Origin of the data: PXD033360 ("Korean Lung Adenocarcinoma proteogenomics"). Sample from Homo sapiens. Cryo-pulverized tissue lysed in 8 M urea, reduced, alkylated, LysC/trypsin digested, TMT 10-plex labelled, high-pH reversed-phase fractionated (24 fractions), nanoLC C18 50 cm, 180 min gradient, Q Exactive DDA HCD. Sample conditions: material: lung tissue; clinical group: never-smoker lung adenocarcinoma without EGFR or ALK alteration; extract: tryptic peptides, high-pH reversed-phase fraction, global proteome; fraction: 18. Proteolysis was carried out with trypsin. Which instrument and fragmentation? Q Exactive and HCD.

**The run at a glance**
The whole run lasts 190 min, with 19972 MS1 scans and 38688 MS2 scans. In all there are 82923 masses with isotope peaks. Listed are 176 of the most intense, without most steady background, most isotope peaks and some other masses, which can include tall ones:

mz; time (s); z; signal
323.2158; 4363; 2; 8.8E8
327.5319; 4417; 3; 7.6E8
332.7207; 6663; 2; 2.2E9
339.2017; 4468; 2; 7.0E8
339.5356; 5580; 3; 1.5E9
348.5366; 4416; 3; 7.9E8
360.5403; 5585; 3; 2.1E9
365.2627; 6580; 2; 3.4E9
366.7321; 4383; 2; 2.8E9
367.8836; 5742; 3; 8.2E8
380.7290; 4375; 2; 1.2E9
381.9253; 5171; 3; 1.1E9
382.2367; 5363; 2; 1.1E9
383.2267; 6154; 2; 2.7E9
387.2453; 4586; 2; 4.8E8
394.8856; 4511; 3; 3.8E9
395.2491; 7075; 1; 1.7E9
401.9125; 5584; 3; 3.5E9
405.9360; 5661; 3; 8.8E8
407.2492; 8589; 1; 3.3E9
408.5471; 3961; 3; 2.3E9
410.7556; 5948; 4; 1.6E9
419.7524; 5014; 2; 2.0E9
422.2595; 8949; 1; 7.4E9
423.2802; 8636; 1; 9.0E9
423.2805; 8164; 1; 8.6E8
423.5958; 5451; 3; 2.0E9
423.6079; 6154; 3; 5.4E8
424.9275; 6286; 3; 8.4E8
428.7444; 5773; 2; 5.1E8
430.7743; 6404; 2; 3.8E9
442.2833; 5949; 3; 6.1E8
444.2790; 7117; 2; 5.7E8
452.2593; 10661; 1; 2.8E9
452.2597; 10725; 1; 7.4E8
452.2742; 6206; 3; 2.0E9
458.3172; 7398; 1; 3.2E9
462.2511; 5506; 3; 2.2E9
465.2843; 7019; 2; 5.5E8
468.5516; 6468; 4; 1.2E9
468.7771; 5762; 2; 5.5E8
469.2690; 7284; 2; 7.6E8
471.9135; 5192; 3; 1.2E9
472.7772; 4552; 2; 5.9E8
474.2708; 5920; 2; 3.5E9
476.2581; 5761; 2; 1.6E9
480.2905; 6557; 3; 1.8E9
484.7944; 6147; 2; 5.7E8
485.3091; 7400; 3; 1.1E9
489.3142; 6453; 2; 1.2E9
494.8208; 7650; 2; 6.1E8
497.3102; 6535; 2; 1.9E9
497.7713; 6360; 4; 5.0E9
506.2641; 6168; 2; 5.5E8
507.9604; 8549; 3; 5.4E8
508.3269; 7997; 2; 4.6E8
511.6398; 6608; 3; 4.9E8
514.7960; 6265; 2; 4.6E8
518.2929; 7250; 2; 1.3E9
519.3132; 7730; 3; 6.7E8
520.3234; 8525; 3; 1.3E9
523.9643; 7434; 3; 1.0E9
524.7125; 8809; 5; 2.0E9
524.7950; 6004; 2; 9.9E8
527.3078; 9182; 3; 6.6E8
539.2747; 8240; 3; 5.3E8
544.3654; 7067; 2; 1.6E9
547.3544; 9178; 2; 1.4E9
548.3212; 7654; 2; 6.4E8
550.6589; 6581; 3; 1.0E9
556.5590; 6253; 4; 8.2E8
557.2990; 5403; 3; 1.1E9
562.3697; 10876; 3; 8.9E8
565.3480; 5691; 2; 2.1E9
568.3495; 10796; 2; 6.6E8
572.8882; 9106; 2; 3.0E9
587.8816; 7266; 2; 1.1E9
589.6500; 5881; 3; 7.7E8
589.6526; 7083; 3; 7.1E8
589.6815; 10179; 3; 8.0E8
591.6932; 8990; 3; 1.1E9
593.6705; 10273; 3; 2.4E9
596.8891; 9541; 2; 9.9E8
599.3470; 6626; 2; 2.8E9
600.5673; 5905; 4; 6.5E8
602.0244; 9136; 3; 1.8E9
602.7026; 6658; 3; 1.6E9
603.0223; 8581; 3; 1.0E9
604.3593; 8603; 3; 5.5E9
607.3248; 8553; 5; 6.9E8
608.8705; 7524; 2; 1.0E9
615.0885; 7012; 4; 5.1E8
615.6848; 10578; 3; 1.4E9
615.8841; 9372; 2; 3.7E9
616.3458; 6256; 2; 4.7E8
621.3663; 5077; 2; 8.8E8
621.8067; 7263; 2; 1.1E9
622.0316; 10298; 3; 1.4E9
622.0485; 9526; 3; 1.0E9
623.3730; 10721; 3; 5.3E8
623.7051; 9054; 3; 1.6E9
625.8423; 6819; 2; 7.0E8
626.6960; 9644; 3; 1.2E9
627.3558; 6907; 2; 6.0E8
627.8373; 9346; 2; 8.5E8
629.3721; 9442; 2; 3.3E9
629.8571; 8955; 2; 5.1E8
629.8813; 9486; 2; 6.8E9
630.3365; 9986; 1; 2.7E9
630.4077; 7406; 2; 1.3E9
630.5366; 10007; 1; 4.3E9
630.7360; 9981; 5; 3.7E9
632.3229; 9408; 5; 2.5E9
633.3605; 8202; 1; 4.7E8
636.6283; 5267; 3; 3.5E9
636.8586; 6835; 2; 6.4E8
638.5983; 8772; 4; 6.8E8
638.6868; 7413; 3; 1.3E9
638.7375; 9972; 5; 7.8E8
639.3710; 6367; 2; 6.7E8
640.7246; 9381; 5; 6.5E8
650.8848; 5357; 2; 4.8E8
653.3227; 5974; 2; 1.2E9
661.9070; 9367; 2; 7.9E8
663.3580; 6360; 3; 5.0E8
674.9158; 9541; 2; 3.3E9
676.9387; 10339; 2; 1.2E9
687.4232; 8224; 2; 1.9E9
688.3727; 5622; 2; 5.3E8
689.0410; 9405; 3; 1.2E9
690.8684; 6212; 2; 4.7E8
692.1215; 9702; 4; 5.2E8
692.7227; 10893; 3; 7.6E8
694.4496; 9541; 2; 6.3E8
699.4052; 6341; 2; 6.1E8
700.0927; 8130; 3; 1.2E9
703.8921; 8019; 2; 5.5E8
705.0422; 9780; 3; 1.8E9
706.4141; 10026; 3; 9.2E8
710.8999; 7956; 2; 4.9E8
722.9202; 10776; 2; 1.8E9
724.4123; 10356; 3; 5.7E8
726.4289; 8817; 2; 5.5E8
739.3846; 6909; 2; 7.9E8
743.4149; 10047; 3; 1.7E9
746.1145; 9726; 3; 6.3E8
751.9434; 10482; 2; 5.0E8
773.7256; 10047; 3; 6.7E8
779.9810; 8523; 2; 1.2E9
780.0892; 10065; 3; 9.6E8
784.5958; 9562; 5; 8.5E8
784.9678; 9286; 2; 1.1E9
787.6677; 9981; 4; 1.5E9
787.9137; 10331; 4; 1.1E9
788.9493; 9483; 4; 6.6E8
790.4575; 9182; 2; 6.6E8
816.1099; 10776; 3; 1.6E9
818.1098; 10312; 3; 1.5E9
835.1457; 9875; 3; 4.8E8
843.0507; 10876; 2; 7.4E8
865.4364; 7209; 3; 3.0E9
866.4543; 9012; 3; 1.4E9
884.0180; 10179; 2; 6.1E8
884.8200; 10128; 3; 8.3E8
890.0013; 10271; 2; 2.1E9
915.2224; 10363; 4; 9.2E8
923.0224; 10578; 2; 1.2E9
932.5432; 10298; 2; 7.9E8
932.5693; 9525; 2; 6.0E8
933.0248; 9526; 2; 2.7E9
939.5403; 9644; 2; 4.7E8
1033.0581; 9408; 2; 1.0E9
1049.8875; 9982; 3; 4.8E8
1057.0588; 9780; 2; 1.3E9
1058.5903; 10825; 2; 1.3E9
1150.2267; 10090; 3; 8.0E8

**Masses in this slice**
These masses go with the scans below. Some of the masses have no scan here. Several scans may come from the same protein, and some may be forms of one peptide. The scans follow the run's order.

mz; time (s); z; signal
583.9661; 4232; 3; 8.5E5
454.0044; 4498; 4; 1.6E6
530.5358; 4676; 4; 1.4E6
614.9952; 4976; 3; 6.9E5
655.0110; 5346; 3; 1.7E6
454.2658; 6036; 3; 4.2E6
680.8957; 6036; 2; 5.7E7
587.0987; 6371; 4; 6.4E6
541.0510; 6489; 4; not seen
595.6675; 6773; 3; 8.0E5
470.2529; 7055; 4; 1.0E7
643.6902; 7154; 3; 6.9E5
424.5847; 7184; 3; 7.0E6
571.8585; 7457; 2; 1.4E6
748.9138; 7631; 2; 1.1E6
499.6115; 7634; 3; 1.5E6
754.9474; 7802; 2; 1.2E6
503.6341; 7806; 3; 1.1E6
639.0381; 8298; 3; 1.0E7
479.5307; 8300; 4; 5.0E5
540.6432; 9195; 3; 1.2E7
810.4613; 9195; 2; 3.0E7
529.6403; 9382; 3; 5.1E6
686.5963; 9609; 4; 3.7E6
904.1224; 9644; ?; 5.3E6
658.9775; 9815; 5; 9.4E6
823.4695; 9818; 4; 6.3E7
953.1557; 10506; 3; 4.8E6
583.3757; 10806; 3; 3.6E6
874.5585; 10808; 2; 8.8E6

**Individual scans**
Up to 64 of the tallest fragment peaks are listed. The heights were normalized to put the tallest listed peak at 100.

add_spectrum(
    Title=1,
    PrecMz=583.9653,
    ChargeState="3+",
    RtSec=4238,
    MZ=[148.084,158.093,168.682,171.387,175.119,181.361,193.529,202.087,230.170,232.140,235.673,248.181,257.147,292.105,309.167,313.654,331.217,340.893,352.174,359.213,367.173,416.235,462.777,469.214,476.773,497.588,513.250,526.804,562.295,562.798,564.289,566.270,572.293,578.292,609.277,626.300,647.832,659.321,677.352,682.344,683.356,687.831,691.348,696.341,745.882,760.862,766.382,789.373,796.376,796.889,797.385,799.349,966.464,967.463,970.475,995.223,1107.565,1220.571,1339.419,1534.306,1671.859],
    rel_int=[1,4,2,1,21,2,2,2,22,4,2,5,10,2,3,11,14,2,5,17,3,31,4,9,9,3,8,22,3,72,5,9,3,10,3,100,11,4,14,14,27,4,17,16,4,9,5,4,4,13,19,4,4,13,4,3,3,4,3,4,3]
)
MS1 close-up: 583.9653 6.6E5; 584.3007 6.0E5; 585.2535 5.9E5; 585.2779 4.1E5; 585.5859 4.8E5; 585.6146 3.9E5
Labelled peaks:
  158.093 y1-NH3
  175.119 y1
  230.170 cleaved tag
  232.140 y2
  313.654 y6^2
  331.217 a1
  352.174 y3-NH3
  359.213 b1
  416.235 b2
  469.214 y9-NH3^2
  476.773 b7^2
  513.250 y5
  562.798 b9^2
  578.292 p-NH3^3
  609.277 y6-NH3
  626.300 y6
  647.832 b11^2
  659.321 y13-NH3^2
  682.344 b12-H2O^2
  683.356 b5
  687.831 y14-NH3^2
  691.348 b12^2
  696.341 y14^2
  1107.565 b9-NH3
  1220.571 y12-NH3
Match: [TMT6plex]-EGPP[Oxidation]GLRGDP[Oxidation]GSHGR (favoured)

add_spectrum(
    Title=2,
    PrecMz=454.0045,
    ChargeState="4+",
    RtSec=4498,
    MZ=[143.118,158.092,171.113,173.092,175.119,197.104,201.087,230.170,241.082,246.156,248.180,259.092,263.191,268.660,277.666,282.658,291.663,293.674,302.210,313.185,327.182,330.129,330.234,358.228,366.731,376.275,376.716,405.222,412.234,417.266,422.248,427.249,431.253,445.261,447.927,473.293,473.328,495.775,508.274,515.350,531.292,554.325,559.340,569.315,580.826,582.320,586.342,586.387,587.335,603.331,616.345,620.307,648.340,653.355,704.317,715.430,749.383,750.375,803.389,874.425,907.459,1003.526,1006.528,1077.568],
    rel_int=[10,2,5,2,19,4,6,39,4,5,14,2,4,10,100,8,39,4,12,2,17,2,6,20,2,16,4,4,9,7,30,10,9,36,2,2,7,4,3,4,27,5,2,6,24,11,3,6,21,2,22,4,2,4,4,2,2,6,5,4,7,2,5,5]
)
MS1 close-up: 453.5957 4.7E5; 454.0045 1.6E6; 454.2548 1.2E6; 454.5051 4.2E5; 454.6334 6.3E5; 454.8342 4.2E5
Labelled peaks:
  143.118 AV-CO internal
  171.113 AV internal
  173.092 AE-CO internal
  201.087 AE internal
  230.170 cleaved tag
  241.082 EE-H2O internal
  259.092 EE internal
  282.658 b3-H2O^2
  291.663 b3^2
  302.210 y3^2
  327.182 b4^2
  330.129 AEE internal
  330.234 a1
  358.228 b1
  366.731 y4^2
  376.275 y1
  376.716 b5^2
  412.234 b6^2
  417.266 a2
  422.248 y5-H2O^2
  427.249 b2-H2O
  431.253 y5^2
  445.261 b2
  495.775 y6^2
  515.350 y2-NH3
  531.292 y7^2
  554.325 a3
  580.826 y8^2
  582.320 b3
  586.387 y3-NH3
  616.345 y9^2
  653.355 b4
  715.430 y4-NH3
Match: [TMT6plex]-QSHAVAEEEARK[TMT6plex] (secure)

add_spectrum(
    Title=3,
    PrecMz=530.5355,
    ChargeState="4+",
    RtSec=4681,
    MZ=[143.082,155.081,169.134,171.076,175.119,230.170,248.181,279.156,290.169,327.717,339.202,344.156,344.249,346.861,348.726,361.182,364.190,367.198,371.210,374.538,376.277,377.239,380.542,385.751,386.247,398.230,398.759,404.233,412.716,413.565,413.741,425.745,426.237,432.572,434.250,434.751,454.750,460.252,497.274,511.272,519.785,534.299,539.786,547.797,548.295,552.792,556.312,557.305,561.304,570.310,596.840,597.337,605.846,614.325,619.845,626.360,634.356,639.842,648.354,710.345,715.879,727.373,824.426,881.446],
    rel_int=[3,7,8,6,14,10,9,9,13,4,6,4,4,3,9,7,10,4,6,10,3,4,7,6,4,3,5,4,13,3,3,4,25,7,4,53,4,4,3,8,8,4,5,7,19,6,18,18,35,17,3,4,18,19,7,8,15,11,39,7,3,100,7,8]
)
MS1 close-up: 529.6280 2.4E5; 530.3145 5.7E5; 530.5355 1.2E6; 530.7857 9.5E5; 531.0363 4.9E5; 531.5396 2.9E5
Labelled peaks:
  143.082 P[Oxidation]G-CO internal
  155.081 GP internal
  171.076 P[Oxidation]G internal
  175.119 y1
  230.170 cleaved tag
  279.156 y5^2
  290.169 b6^3
  344.156 y3-NH3
  346.861 b8^3
  348.726 b4^2
  361.182 y3
  364.190 y7^2
  367.198 VGPP[Oxidation] internal
  377.239 b5^2
  380.542 b9^3
  412.716 y8^2
  413.565 b10^3
  425.745 b6-H2O^2
  426.237 b6-NH3^2
  432.572 b11^3
  434.751 b6^2
  460.252 y4
  511.272 b8-NH3^2
  519.785 b8^2
  557.305 y5
  561.304 b9-H2O^2
  570.310 b9^2
  614.325 y6
  619.845 b10^2
  639.842 b11-NH3^2
  648.354 b11^2
  710.345 y7-NH3
  727.373 y7
  824.426 y8
  881.446 y9
Match: [TMT6plex]-RGPRGDP[Oxidation]GTVGPP[Oxidation]GPVGER (favoured)

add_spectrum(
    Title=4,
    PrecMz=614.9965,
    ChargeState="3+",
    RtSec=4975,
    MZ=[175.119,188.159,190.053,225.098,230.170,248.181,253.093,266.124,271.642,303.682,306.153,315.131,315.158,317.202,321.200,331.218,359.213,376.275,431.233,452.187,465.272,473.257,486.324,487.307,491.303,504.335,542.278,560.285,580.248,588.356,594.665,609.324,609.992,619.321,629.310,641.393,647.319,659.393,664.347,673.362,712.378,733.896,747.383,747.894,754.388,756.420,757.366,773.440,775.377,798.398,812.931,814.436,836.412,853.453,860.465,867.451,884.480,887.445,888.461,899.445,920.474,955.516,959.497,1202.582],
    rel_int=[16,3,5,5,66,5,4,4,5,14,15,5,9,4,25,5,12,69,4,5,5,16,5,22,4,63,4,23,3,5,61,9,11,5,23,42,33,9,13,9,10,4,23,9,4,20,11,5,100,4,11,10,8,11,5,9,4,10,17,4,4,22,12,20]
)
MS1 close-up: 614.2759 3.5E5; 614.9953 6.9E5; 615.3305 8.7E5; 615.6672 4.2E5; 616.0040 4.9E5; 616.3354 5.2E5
Labelled peaks:
  225.098 DH-CO internal
  230.170 cleaved tag
  253.093 DH internal
  266.124 HQ internal
  315.131 AQD internal
  321.200 y3^2
  331.218 a1
  359.213 b1
  376.275 y1
  452.187 AQDH internal
  473.257 b2
  486.324 y2-H2O
  487.307 y2-NH3
  504.335 y2
  542.278 b3-H2O
  560.285 b3
  609.324 p-NH3^3
  619.321 a4
  629.310 b4-H2O
  641.393 y3
  647.319 b4
  747.383 a5
  756.420 y4
  757.366 b5-H2O
  775.377 b5
  860.465 a6
  867.451 y5-NH3
  884.480 y5
  888.461 b6
  955.516 y6
  959.497 b7
  1202.582 b9
Match: [TMT6plex]-ENSSQIAQDHQK[TMT6plex] (secure)

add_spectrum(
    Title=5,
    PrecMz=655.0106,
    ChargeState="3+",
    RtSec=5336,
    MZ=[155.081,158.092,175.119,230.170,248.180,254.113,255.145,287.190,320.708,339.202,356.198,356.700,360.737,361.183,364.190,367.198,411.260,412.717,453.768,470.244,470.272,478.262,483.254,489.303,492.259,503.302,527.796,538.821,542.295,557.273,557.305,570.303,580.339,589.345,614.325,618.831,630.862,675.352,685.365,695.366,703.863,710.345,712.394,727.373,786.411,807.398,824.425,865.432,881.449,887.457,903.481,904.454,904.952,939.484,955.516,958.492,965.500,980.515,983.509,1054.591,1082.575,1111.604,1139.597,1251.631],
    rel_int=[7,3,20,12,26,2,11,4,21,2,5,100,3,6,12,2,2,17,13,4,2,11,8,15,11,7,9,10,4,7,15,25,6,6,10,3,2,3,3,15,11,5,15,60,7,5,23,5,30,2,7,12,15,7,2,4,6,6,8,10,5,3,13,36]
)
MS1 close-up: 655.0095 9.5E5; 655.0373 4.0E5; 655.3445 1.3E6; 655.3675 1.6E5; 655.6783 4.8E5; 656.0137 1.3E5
Labelled peaks:
  155.081 GP internal
  158.092 y1-NH3
  175.119 y1
  230.170 cleaved tag
  287.190 b1
  356.700 b5^2
  361.183 y3
  364.190 y7^2
  367.198 VGPP[Oxidation] internal
  412.717 y8^2
  483.254 b8-H2O^2
  492.259 b8^2
  557.305 y5
  570.303 b10^2
  580.339 b4-NH3
  614.325 y6
  618.831 b11^2
  675.352 b12^2
  695.366 b5-NH3
  703.863 b13^2
  710.345 y7-NH3
  712.394 b5
  727.373 y7
  807.398 y8-NH3
  824.425 y8
  865.432 b7-NH3
  881.449 y9
  955.516 a8
  965.500 b8-H2O
  980.515 y10
  983.509 b8
  1082.575 b9
  1111.604 a10
  1139.597 b10
  1251.631 y13
Match: [TMT6plex]-GPRGDP[Oxidation]GTVGPP[Oxidation]GPVGER (favoured)

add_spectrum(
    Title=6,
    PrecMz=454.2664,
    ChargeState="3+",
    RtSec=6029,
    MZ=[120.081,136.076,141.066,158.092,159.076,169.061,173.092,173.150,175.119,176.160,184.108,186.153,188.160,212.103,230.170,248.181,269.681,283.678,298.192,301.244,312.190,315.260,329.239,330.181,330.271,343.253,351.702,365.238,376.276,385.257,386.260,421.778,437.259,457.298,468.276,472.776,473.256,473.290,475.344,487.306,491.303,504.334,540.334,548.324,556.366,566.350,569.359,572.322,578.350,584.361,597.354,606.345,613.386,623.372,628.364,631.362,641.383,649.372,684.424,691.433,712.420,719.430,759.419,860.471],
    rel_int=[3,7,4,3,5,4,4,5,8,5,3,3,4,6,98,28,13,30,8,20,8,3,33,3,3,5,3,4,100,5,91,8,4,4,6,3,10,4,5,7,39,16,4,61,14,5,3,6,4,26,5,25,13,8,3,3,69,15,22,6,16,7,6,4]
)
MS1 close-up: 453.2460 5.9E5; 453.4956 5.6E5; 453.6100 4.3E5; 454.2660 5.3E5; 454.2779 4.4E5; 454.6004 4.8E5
Labelled peaks:
  141.066 TG-H2O internal
  159.076 TG internal
  173.092 AT internal
  230.170 cleaved tag
  301.244 a1
  329.239 b1
  351.702 y5-H2O^2
  376.276 y1
  386.260 b2
  473.290 y2-H2O
  491.303 y2
  548.324 y3
  556.366 a4
  566.350 b4-H2O
  584.361 b4
  613.386 a5
  623.372 b5-H2O
  631.362 y4-H2O
  641.383 b5
  649.372 y4
  684.424 a6
  712.420 b6
  759.419 y6-H2O
  860.471 y7-H2O
Match: [TMT6plex]-VGPTGATGDK[TMT6plex] (secure)

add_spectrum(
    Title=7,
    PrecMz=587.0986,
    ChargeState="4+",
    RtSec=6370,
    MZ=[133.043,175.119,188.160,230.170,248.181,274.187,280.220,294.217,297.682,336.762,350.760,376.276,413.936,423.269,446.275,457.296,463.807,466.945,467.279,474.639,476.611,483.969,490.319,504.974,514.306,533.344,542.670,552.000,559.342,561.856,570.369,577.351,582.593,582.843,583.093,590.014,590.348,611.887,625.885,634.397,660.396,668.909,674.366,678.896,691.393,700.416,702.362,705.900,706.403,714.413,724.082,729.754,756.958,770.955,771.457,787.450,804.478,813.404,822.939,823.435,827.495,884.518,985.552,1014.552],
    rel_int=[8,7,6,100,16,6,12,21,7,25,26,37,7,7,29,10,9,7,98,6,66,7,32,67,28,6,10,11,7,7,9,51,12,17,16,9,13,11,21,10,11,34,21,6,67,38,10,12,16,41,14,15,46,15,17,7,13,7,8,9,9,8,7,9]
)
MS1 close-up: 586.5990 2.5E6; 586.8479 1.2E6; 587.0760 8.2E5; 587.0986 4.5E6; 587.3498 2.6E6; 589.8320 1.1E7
Labelled peaks:
  133.043 immonium C(cam)
  230.170 cleaved tag
  294.217 b1^2
  350.760 b2^2
  376.276 y1
  423.269 b7^3
  463.807 b4^2
  476.611 b8^3
  490.319 y2
  514.306 b9^3
  533.344 b5-NH3^2
  552.000 b10^3
  559.342 y3-H2O
  561.856 b6-NH3^2
  570.369 b6^2
  577.351 y3
  582.593 p-NH3^4
  582.843 p-NH3^4 M+1
  583.093 p-NH3^4 M+2
  590.014 b11^3
  590.348 b11^3 M+1
  625.885 b7-NH3^2
  634.397 b7^2
  674.366 y4-NH3
  691.393 y4
  705.900 b8-NH3^2
  706.403 b8-NH3^2 M+1
  714.413 b8^2
  770.955 b9^2
  771.457 b9^2 M+1
  787.450 y5-NH3
  804.478 y5
  822.939 y12^2
  823.435 y12^2 M+1
  827.495 b10^2
  884.518 b11^2
Match: [TMT6plex]-K[TMT6plex]IPERGQC[Carbamidomethyl]IINSNK[TMT6plex] selected as M+1 (secure)

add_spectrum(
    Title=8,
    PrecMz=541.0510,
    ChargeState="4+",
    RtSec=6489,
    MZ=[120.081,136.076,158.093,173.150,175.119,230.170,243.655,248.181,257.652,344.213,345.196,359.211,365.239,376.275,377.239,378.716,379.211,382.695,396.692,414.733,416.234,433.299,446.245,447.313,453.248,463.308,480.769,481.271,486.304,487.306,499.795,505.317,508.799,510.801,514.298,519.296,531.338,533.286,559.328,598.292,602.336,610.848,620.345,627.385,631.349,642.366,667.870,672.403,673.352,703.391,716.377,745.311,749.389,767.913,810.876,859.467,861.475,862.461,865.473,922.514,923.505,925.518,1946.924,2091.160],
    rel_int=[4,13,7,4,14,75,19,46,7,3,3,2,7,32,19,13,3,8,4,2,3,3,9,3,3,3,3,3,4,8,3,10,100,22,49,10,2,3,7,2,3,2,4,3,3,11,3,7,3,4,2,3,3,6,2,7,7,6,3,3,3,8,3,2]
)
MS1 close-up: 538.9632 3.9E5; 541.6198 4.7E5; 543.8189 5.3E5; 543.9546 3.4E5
Labelled peaks:
  120.081 immonium F
  230.170 cleaved tag
  257.652 b2^2
  376.275 y1
  377.239 b1
  378.716 b4^2
  486.304 a2
  487.306 y2-H2O
  505.317 y2
  514.298 b2
  602.336 y3-H2O
  610.848 y6^2
  620.345 y3
  627.385 b3
  667.870 y7^2
  703.391 y8^2
  716.377 NK[TMT6plex]ED internal
  749.389 y4
  767.913 y9^2
Match: [TMT6plex]-FHLEANNK[TMT6plex]EDEK[TMT6plex] (secure)

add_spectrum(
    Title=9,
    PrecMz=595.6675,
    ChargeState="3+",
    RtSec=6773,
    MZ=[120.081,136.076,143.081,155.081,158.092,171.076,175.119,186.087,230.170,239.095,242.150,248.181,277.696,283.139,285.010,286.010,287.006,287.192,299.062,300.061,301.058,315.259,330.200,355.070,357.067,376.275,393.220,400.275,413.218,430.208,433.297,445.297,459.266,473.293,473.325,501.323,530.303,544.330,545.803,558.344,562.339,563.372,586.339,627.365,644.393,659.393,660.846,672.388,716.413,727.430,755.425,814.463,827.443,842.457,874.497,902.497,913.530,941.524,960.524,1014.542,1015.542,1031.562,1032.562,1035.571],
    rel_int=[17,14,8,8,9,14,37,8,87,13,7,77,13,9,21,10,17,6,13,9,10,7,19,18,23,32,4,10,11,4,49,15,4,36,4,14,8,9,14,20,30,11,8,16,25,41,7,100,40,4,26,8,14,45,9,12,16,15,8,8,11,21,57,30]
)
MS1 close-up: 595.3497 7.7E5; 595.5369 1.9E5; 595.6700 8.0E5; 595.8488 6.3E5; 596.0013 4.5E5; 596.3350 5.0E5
Labelled peaks:
  230.170 cleaved tag
  283.139 QGP internal
  287.192 b1
  330.200 y4^2
  376.275 y1
  400.275 b2
  433.297 y2
  473.325 a3
  501.323 b3
  544.330 y3-H2O
  558.344 b4
  562.339 y3
  644.393 a5
  659.393 y4
  672.388 b5
  716.413 y5
  814.463 a7
  827.443 y6-NH3
  842.457 b7
  913.530 a8
  941.524 b8
Match: [TMT6plex]-GLTGNP[Oxidation]GVQGPEGK[TMT6plex] (favoured)

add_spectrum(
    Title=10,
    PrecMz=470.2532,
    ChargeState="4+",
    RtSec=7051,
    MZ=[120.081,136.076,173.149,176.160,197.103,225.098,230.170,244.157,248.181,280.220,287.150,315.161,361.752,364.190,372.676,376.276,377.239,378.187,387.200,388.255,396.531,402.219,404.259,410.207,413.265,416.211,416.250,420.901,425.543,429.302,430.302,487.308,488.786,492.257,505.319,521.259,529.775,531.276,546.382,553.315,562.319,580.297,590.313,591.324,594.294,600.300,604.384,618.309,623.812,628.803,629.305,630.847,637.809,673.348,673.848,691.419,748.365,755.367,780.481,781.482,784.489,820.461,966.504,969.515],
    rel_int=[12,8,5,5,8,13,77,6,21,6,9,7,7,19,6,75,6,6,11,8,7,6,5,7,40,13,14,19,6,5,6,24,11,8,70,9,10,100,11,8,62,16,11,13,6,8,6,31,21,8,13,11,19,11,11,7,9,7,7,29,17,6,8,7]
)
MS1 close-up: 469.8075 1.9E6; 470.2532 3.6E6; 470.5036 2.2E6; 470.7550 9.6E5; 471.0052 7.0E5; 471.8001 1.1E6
Labelled peaks:
  120.081 immonium F
  197.103 SH-CO internal
  225.098 SH internal
  230.170 cleaved tag
  244.157 y2-H2O^2
  376.276 y1
  378.187 b4^2
  388.255 a1
  396.531 b7^3
  402.219 y5-NH3^2
  416.250 b1
  420.901 y8^3
  425.543 b8^3
  487.308 y2-H2O
  488.786 y6^2
  505.319 y2
  521.259 b6-NH3^2
  529.775 b6^2
  531.276 b2
  553.315 y7-H2O^2
  562.319 y7^2
  590.313 a3
  594.294 b7^2
  600.300 b3-H2O
  604.384 y3
  618.309 b3
  628.803 b8-H2O^2
  629.305 b8-H2O^2 M+1
  630.847 y8^2
  637.809 b8^2
  691.419 y4
  755.367 b4
  820.461 y5
Match: [TMT6plex]-WDSHFRESVEK[TMT6plex] (secure)

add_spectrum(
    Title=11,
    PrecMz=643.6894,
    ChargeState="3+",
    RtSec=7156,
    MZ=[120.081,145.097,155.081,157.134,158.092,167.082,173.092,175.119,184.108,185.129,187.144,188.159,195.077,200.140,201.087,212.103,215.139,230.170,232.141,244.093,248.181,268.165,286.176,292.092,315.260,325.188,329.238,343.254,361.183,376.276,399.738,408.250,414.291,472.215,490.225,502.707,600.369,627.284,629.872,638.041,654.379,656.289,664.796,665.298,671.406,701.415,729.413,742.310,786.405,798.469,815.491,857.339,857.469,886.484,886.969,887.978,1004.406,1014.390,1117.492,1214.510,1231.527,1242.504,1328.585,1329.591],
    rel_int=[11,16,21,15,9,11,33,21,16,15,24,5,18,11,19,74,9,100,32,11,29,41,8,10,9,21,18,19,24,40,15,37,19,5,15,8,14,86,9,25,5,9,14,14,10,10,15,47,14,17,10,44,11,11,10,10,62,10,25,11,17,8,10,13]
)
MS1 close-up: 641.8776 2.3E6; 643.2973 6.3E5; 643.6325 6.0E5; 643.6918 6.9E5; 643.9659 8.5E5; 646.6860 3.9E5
Labelled peaks:
  230.170 cleaved tag
  315.260 a1
  343.254 b1
  376.276 y1
  399.738 y5-NH3^2
  408.250 y5^2
  414.291 b2
  600.369 b3
  701.415 y4-NH3
  729.413 b4
  798.469 y5-NH3
  815.491 y5
  857.469 b5
Match: [TMT6plex]-LAWEQQEPGERK[TMT6plex] (secure)

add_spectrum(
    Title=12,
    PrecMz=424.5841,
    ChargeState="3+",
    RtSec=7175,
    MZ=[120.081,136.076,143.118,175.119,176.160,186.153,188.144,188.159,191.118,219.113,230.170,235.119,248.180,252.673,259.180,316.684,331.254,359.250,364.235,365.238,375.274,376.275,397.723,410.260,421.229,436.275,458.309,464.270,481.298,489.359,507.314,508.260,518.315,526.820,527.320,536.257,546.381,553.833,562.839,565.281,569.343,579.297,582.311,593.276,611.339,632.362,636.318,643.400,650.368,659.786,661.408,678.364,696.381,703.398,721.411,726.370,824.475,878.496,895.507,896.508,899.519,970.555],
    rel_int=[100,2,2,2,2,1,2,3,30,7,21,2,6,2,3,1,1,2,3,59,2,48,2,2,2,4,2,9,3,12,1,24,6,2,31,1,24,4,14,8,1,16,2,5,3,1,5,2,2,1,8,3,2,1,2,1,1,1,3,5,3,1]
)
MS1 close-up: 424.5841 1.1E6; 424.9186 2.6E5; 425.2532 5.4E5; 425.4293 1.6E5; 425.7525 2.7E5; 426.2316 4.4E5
Labelled peaks:
  120.081 immonium F
  136.076 immonium Y
  230.170 cleaved tag
  359.250 y1-NH3
  376.275 y1
  489.359 y2
  546.381 y3
  611.339 b3
  643.400 y4-H2O
  661.408 y4
  726.370 b4
  824.475 y5
  895.507 y6
Match: [TMT6plex]-FAYDGLK[TMT6plex] (secure)

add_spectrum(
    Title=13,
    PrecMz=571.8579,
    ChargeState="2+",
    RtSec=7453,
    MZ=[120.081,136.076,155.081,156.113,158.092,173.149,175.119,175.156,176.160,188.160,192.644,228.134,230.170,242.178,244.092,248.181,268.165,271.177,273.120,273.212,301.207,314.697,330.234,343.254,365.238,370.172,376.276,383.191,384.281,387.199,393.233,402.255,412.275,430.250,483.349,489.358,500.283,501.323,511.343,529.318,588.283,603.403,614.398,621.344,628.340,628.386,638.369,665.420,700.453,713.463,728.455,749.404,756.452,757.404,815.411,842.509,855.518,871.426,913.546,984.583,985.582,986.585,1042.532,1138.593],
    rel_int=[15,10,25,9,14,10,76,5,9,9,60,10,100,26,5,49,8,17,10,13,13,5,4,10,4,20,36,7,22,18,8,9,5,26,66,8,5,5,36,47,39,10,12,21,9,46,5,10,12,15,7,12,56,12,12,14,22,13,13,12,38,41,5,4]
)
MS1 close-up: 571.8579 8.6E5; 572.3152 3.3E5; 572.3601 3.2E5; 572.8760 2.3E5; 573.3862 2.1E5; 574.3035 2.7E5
Labelled peaks:
  158.092 y1-NH3
  175.119 y1
  230.170 cleaved tag
  271.177 y2-NH3
  273.212 a1
  301.207 b1
  402.255 a2
  430.250 b2
  501.323 a3
  529.318 b3
  614.398 y5
  628.386 b4
  713.463 y6
  728.455 a5
  756.452 b5
  842.509 y7
  855.518 b6
Match: [TMT6plex]-AEVVQVIR (secure)

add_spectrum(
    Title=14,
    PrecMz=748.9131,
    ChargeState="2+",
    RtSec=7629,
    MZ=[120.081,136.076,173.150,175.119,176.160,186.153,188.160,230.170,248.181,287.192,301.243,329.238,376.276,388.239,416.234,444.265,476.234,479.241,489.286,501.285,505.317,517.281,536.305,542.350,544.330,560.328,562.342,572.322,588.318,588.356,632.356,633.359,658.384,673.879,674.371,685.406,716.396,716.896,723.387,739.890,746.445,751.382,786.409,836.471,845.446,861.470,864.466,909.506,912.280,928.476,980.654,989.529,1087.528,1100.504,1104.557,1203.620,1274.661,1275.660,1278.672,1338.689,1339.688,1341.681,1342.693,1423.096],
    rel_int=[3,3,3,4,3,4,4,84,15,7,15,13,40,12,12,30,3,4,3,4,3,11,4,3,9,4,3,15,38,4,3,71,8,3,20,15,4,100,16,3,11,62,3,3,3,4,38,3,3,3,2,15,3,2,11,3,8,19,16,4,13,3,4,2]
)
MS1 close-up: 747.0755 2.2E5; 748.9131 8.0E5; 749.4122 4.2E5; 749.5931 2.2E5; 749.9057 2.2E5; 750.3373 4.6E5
Labelled peaks:
  136.076 immonium Y
  230.170 cleaved tag
  287.192 b1
  376.276 y1
  388.239 a2
  416.234 b2
  489.286 a3
  517.281 b3
  536.305 y2
  560.328 a4
  588.318 b4
  633.359 y3
  723.387 a5
  746.445 y4
  751.382 b5
  836.471 a6
  864.466 b6
  909.506 y5
Match: [TMT6plex]-GETAYLPC[Carbamidomethyl]K[TMT6plex] (secure)

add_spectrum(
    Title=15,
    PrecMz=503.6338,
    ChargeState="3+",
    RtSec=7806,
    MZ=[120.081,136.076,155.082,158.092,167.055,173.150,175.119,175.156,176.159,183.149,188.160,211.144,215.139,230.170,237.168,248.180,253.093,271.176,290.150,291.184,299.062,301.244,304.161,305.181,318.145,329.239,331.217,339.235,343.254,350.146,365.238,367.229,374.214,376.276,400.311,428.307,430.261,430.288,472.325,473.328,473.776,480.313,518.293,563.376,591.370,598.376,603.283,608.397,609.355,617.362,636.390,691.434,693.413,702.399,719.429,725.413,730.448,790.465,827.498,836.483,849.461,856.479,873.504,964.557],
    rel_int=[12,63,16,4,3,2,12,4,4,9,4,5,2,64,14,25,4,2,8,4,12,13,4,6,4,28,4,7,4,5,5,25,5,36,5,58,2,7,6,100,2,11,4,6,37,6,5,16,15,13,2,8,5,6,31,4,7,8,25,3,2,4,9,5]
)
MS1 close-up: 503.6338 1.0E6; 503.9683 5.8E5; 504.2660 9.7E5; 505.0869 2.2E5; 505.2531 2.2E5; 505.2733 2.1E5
Labelled peaks:
  136.076 immonium Y
  155.082 PG internal
  230.170 cleaved tag
  237.168 y2^2
  301.244 a1
  318.145 PGY internal
  329.239 b1
  376.276 y1
  400.311 a2
  428.307 b2
  473.328 y2
  563.376 a3
  591.370 b3
  636.390 y3
  691.434 a4
  693.413 y4
  702.399 b4-NH3
  719.429 b4
  790.465 y5
  856.479 b6-NH3
  873.504 b6
Match: [TMT6plex]-VVYQPGYPK[TMT6plex] (secure)
Apparently also in the isolation window: [TMT6plex]-HLEINPDHPIVETLR/4 at m/z 503.78, with y1 175.119, b2 480.313, y4 518.293, b3 609.355, y5 617.362, y6 730.448, y7 827.498, b5 836.483, y8 964.557

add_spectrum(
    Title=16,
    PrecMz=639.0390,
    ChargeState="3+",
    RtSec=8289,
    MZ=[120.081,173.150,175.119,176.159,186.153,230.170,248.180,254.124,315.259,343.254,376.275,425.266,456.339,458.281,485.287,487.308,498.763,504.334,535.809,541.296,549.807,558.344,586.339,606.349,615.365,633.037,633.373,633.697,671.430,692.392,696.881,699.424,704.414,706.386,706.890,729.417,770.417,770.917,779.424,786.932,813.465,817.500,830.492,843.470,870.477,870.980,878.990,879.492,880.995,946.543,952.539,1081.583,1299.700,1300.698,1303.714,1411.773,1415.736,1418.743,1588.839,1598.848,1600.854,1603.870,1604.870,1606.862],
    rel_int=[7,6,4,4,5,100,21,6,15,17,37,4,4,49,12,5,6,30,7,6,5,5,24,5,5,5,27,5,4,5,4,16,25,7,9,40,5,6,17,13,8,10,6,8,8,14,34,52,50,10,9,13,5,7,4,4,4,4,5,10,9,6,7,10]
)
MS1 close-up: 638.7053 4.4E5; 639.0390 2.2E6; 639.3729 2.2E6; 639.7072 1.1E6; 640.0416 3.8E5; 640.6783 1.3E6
Labelled peaks:
  230.170 cleaved tag
  315.259 a1
  343.254 b1
  376.275 y1
  458.281 b2
  485.287 b6^2
  487.308 y2-NH3
  504.334 y2
  541.296 b7-NH3^2
  549.807 b7^2
  558.344 a3
  586.339 b3
  606.349 b8^2
  615.365 y3-H2O
  633.037 p-H2O^3
  633.373 y3
  671.430 a4
  699.424 b4
  704.414 y4
  706.386 b10^2
  706.890 b10^2 M+1
  729.417 y10^2
  770.417 b11^2
  770.917 b11^2 M+1
  786.932 y11^2
  813.465 b5
  817.500 y5
  946.543 y6
  952.539 b6-NH3
  1081.583 b7-NH3
  1411.773 b10
Match: [TMT6plex]-IDQLNRELAEQK[TMT6plex] (secure)

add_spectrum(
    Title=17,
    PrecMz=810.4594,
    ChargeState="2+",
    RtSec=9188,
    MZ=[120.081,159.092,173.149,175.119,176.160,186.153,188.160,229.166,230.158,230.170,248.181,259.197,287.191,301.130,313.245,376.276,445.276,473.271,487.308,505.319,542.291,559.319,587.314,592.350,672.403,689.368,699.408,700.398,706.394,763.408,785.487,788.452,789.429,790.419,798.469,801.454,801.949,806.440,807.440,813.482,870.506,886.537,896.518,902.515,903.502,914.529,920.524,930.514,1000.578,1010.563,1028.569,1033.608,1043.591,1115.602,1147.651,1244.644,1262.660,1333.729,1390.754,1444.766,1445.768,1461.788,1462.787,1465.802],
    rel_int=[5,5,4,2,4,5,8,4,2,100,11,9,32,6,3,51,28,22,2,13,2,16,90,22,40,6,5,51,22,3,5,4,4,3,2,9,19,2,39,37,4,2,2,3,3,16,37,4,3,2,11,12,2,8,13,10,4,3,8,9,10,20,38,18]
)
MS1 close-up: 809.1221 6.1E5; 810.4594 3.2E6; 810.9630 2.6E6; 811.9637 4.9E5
Labelled peaks:
  159.092 immonium W
  230.170 cleaved tag
  259.197 a1
  287.191 b1
  301.130 WN internal
  376.276 y1
  445.276 a2
  473.271 b2
  487.308 y2-H2O
  505.319 y2
  559.319 a3
  587.314 b3
  592.350 y3
  672.403 a4
  689.368 y4-NH3
  700.398 b4
  706.394 y4
  785.487 a5
  789.429 y5-H2O
  790.419 y5-NH3
  801.454 p-H2O^2
  801.949 p-NH3^2
  807.440 y5
  813.482 b5
  886.537 a6
  896.518 b6-H2O
  902.515 y6-H2O
  903.502 y6-NH3
  914.529 b6
  920.524 y6
  1000.578 a7
  1010.563 b7-H2O
  1028.569 b7
  1033.608 y7
  1115.602 b8
  1147.651 y8
  1244.644 b9
  1333.729 y9
Match: [TMT6plex]-GWNILTNSEK[TMT6plex] (secure)

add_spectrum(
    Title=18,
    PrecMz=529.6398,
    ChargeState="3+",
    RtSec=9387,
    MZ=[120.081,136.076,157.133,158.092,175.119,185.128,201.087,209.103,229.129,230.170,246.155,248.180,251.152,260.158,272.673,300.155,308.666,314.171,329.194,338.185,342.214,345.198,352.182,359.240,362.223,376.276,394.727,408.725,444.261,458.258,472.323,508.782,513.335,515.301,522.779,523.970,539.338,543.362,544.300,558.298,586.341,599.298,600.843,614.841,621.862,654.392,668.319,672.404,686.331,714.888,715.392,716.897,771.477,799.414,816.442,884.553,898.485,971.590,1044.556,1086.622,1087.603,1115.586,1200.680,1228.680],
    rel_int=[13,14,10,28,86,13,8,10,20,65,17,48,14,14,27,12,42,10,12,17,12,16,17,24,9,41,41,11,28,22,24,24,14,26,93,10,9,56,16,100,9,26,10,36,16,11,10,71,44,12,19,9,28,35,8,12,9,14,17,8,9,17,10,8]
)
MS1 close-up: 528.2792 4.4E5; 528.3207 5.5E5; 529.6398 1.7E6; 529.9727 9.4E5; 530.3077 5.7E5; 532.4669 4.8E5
Labelled peaks:
  157.133 AL-CO internal
  158.092 y1-NH3
  175.119 y1
  185.128 AL internal
  201.087 EA internal
  229.129 y2-NH3
  230.170 cleaved tag
  246.155 y2
  251.152 b2^2
  300.155 b3-NH3^2
  308.666 b3^2
  314.171 EAL internal
  342.214 y3-NH3
  345.198 b1
  352.182 b4^2
  359.240 y3
  408.725 b5^2
  458.258 b6^2
  472.323 y4
  522.779 b7^2
  543.362 y5
  558.298 b8^2
  599.298 b3-NH3
  614.841 b9^2
  621.862 y11^2
  654.392 y6-H2O
  672.404 y6
  686.331 b4-NH3
  771.477 y7
  799.414 b5-NH3
  816.442 b5
  884.553 y8
  898.485 b6-NH3
  971.590 y9
  1044.556 b7
  1086.622 y10
  1115.586 b8
  1200.680 a9
  1228.680 b9
Match: [TMT6plex]-DRDSLVEALLAR (secure)

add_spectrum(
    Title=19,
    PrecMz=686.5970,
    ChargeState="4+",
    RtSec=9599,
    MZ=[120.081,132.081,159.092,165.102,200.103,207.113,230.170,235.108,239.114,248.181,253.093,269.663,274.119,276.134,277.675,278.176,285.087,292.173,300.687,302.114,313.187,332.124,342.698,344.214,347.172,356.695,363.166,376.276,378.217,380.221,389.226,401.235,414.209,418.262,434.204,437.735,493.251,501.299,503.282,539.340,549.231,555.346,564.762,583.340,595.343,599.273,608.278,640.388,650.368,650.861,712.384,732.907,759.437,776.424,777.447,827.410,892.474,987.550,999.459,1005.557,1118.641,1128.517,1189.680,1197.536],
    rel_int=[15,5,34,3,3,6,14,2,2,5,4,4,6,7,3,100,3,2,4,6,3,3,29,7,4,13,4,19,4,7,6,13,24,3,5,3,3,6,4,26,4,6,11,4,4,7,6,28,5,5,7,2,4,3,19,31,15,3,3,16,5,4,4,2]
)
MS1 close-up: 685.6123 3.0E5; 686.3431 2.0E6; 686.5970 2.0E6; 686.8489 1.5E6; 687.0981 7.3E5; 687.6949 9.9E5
Labelled peaks:
  120.081 immonium F
  159.092 immonium W
  200.103 QA internal
  207.113 SF-CO internal
  230.170 cleaved tag
  235.108 SF internal
  239.114 HT internal
  253.093 DH internal
  274.119 DW-CO internal
  276.134 FQ internal
  302.114 DW internal
  313.187 QAI internal
  344.214 b1
  347.172 FQA internal
  363.166 SFQ internal
  376.276 y1
  380.221 y4-H2O^2
  389.226 y4^2
  401.235 b2
  434.204 SFQA internal
  437.735 y5-H2O^2
  503.282 y6^2
  539.340 y2
  583.340 b4-CH4SO
  595.343 y8^2
  640.388 y3
  650.368 y9-H2O^2
  650.861 y9-NH3^2
  712.384 b5-CH4SO
  732.907 y10^2
  759.437 y4-H2O
  776.424 y11^2
  777.447 y4
  827.410 b6-CH4SO
  892.474 y5
  987.550 y6-H2O
  1005.557 y6
  1118.641 y7
  1128.517 b8-CH4SO
  1189.680 y8
Match: [TMT6plex]-NGM[Oxidation]VEDWDSFQAILDHTYK[TMT6plex] (probable)

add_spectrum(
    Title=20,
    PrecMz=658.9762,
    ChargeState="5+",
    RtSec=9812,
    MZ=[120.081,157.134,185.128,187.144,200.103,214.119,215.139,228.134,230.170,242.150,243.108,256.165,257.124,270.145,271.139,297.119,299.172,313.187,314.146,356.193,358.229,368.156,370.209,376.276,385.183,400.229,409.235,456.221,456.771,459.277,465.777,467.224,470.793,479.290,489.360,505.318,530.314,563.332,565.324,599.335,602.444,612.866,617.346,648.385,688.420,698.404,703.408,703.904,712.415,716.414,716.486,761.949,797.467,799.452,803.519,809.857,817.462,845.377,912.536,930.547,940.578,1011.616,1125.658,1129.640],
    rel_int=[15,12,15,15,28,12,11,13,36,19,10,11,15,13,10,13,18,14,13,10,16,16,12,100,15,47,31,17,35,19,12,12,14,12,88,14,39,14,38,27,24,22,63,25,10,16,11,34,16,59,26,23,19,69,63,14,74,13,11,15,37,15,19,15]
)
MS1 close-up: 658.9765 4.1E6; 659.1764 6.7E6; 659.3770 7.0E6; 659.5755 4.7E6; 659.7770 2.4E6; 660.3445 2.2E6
Labelled peaks:
  157.134 AI-CO internal
  185.128 AI internal
  187.144 TL-CO internal
  200.103 QA internal
  214.119 VN internal
  215.139 TL internal
  228.134 VQ internal
  230.170 cleaved tag
  242.150 LQ internal
  243.108 QN internal
  256.165 AIA internal
  257.124 NAA internal
  271.139 AAQ internal
  299.172 AVQ internal
  313.187 LQA internal
  314.146 AQN internal
  356.193 NAAV internal
  358.229 b1
  370.209 AAVQ internal
  376.276 y1
  385.183 AAQN internal
  459.277 b2
  470.793 y6^2
  489.360 y2
  530.314 b3
  563.332 y8^2
  599.335 b4-H2O
  602.444 y3
  612.866 y9^2
  617.346 b4
  648.385 y10^2
  688.420 a5
  698.404 b5-H2O
  703.408 y11-H2O^2
  703.904 y11-NH3^2
  712.415 y11^2
  716.414 b5
  716.486 y4
  761.949 y12^2
  797.467 y13^2
  799.452 b6-H2O
  803.519 y5
  817.462 b6
  912.536 b7-H2O
  930.547 b7
  940.578 y6
  1011.616 y7
  1125.658 y8
  1129.640 b9
Match: [TMT6plex]-QTASVTLQAIAAQNAAVQAVNAHSNILK[TMT6plex] (secure)

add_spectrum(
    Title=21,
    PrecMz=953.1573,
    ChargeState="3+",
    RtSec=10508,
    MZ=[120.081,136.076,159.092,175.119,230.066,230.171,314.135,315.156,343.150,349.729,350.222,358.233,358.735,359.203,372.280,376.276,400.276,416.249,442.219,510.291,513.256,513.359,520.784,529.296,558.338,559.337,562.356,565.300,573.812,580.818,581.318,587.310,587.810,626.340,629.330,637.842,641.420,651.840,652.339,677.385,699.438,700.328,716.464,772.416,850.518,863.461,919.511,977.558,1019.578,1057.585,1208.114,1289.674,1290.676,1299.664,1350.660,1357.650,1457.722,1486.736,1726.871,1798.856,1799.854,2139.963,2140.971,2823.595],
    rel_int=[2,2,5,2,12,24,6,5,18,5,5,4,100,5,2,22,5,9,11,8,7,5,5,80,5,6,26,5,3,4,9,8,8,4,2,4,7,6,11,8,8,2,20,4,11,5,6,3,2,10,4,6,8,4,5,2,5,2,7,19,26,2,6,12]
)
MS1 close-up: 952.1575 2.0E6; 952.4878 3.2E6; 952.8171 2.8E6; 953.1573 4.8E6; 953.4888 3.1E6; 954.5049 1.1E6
Labelled peaks:
  136.076 immonium Y
  159.092 immonium W
  230.171 cleaved tag
  372.280 a2
  376.276 y1
  400.276 b2
  513.359 b3
  562.356 y2
  587.810 y7-H2O^2
  641.420 b4
  677.385 y3
  863.461 y4
  919.511 b6
  1289.674 y8
  1290.676 y8 M+1
Match: [TMT6plex]-GILQYDM[Oxidation]WNVTPTDLWDWK[TMT6plex] selected as M+2 (probable)

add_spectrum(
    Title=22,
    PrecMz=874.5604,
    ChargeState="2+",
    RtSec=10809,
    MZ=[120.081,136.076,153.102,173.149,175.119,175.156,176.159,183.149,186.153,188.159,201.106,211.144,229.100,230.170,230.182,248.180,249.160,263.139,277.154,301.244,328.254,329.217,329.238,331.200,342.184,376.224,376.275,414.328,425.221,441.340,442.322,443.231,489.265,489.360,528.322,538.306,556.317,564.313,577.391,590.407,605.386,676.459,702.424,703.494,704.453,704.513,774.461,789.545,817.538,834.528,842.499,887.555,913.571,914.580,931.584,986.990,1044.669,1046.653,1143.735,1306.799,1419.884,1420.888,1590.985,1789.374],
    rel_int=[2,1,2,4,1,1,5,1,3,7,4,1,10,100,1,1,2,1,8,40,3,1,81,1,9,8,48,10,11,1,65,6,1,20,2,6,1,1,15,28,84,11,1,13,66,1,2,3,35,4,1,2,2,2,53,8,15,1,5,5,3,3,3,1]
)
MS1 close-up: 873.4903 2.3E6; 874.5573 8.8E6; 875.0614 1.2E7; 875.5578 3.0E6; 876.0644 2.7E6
Labelled peaks:
  136.076 immonium Y
  183.149 LP-CO internal
  201.106 PM-CO internal
  211.144 LP internal
  229.100 PM internal
  230.170 cleaved tag
  249.160 IY-CO internal
  263.139 YV internal
  277.154 IY internal
  301.244 a1
  329.238 b1
  342.184 LPM internal
  376.224 IYV internal
  376.275 y1
  414.328 a2
  442.322 b2
  443.231 PMLT internal
  489.360 y2
  556.317 PMLTI internal
  577.391 a3
  590.407 y3
  605.386 b3
  676.459 a4
  703.494 y4
  704.453 b4
  789.545 a5
  817.538 b5
  834.528 y5
  913.571 y6-H2O
  914.580 y6-H2O M+1
  931.584 y6
  1044.669 y7
  1143.735 y8
  1306.799 y9
  1419.884 y10
  1420.888 y10 M+1
Match: [TMT6plex]-VIYVLPMLTIK[TMT6plex] (secure)

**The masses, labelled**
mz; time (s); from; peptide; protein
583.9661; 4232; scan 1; [TMT6plex]-EGPP[Oxidation]GLRGDP[Oxidation]GSHGR (uncertain); COL5A2, if the peptide is right
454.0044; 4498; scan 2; [TMT6plex]-QSHAVAEEEARK[TMT6plex]; IMMT
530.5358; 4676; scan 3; [TMT6plex]-RGPRGDP[Oxidation]GTVGPP[Oxidation]GPVGER (uncertain); COL5A2, if the peptide is right
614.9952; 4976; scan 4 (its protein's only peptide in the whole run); [TMT6plex]-ENSSQIAQDHQK[TMT6plex]; BAZ1B (rests on one peptide)
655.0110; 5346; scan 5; [TMT6plex]-GPRGDP[Oxidation]GTVGPP[Oxidation]GPVGER (uncertain); COL5A2, if the peptide is right
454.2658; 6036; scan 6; [TMT6plex]-VGPTGATGDK[TMT6plex]; COL5A2
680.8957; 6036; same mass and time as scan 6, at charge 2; [TMT6plex]-VGPTGATGDK[TMT6plex]; COL5A2
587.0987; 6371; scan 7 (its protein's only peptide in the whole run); [TMT6plex]-K[TMT6plex]IPERGQC[Carbamidomethyl]IINSNK[TMT6plex] selected as M+1; AFM (rests on one peptide)
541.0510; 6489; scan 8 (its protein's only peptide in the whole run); [TMT6plex]-FHLEANNK[TMT6plex]EDEK[TMT6plex]; ZBTB40 (rests on one peptide)
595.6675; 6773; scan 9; [TMT6plex]-GLTGNP[Oxidation]GVQGPEGK[TMT6plex] (uncertain); COL5A2, if the peptide is right
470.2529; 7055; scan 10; [TMT6plex]-WDSHFRESVEK[TMT6plex]; IMMT
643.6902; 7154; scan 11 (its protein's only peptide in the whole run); [TMT6plex]-LAWEQQEPGERK[TMT6plex]; BOP1 (rests on one peptide)
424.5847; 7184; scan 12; [TMT6plex]-FAYDGLK[TMT6plex]; NDUFS1
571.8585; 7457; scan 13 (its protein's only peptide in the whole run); [TMT6plex]-AEVVQVIR; CCDC86 (rests on one peptide)
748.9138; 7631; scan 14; [TMT6plex]-GETAYLPC[Carbamidomethyl]K[TMT6plex]; CXADR
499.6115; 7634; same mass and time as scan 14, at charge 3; [TMT6plex]-GETAYLPC[Carbamidomethyl]K[TMT6plex]; CXADR
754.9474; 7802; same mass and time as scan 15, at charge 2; [TMT6plex]-VVYQPGYPK[TMT6plex]; SKIC3
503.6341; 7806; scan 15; [TMT6plex]-VVYQPGYPK[TMT6plex]; SKIC3
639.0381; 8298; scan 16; [TMT6plex]-IDQLNRELAEQK[TMT6plex]; IMMT
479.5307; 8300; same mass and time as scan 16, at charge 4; [TMT6plex]-IDQLNRELAEQK[TMT6plex]; IMMT
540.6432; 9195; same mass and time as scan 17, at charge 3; [TMT6plex]-GWNILTNSEK[TMT6plex]; NDUFS1
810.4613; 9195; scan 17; [TMT6plex]-GWNILTNSEK[TMT6plex]; NDUFS1
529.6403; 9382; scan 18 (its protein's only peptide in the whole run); [TMT6plex]-DRDSLVEALLAR; TBC1D8 (rests on one peptide)
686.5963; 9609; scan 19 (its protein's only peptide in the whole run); [TMT6plex]-NGM[Oxidation]VEDWDSFQAILDHTYK[TMT6plex]; ACTL6A (rests on one peptide)
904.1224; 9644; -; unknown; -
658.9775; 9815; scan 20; [TMT6plex]-QTASVTLQAIAAQNAAVQAVNAHSNILK[TMT6plex]; IMMT
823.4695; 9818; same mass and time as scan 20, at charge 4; [TMT6plex]-QTASVTLQAIAAQNAAVQAVNAHSNILK[TMT6plex]; IMMT
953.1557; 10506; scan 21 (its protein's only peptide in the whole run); [TMT6plex]-GILQYDM[Oxidation]WNVTPTDLWDWK[TMT6plex] selected as M+2; RRM1 (rests on one peptide)
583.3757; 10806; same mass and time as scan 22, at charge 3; [TMT6plex]-VIYVLPMLTIK[TMT6plex]; LARS1
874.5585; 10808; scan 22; [TMT6plex]-VIYVLPMLTIK[TMT6plex]; LARS1

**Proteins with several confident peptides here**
- Scans 2, 10, 16 and 20: 4 peptides of MICOS complex subunit MIC60 (IMMT, Q16891). These scans cover residues 67-77, 230-257, 412-423 and 554-565 of its 758 residues.
- Scans 12 and 17: 2 peptides of NADH-ubiquinone oxidoreductase 75 kDa subunit, mitochondrial (NDUFS1, P28331). These scans cover residues 99-108 and 292-298 of its 727 residues.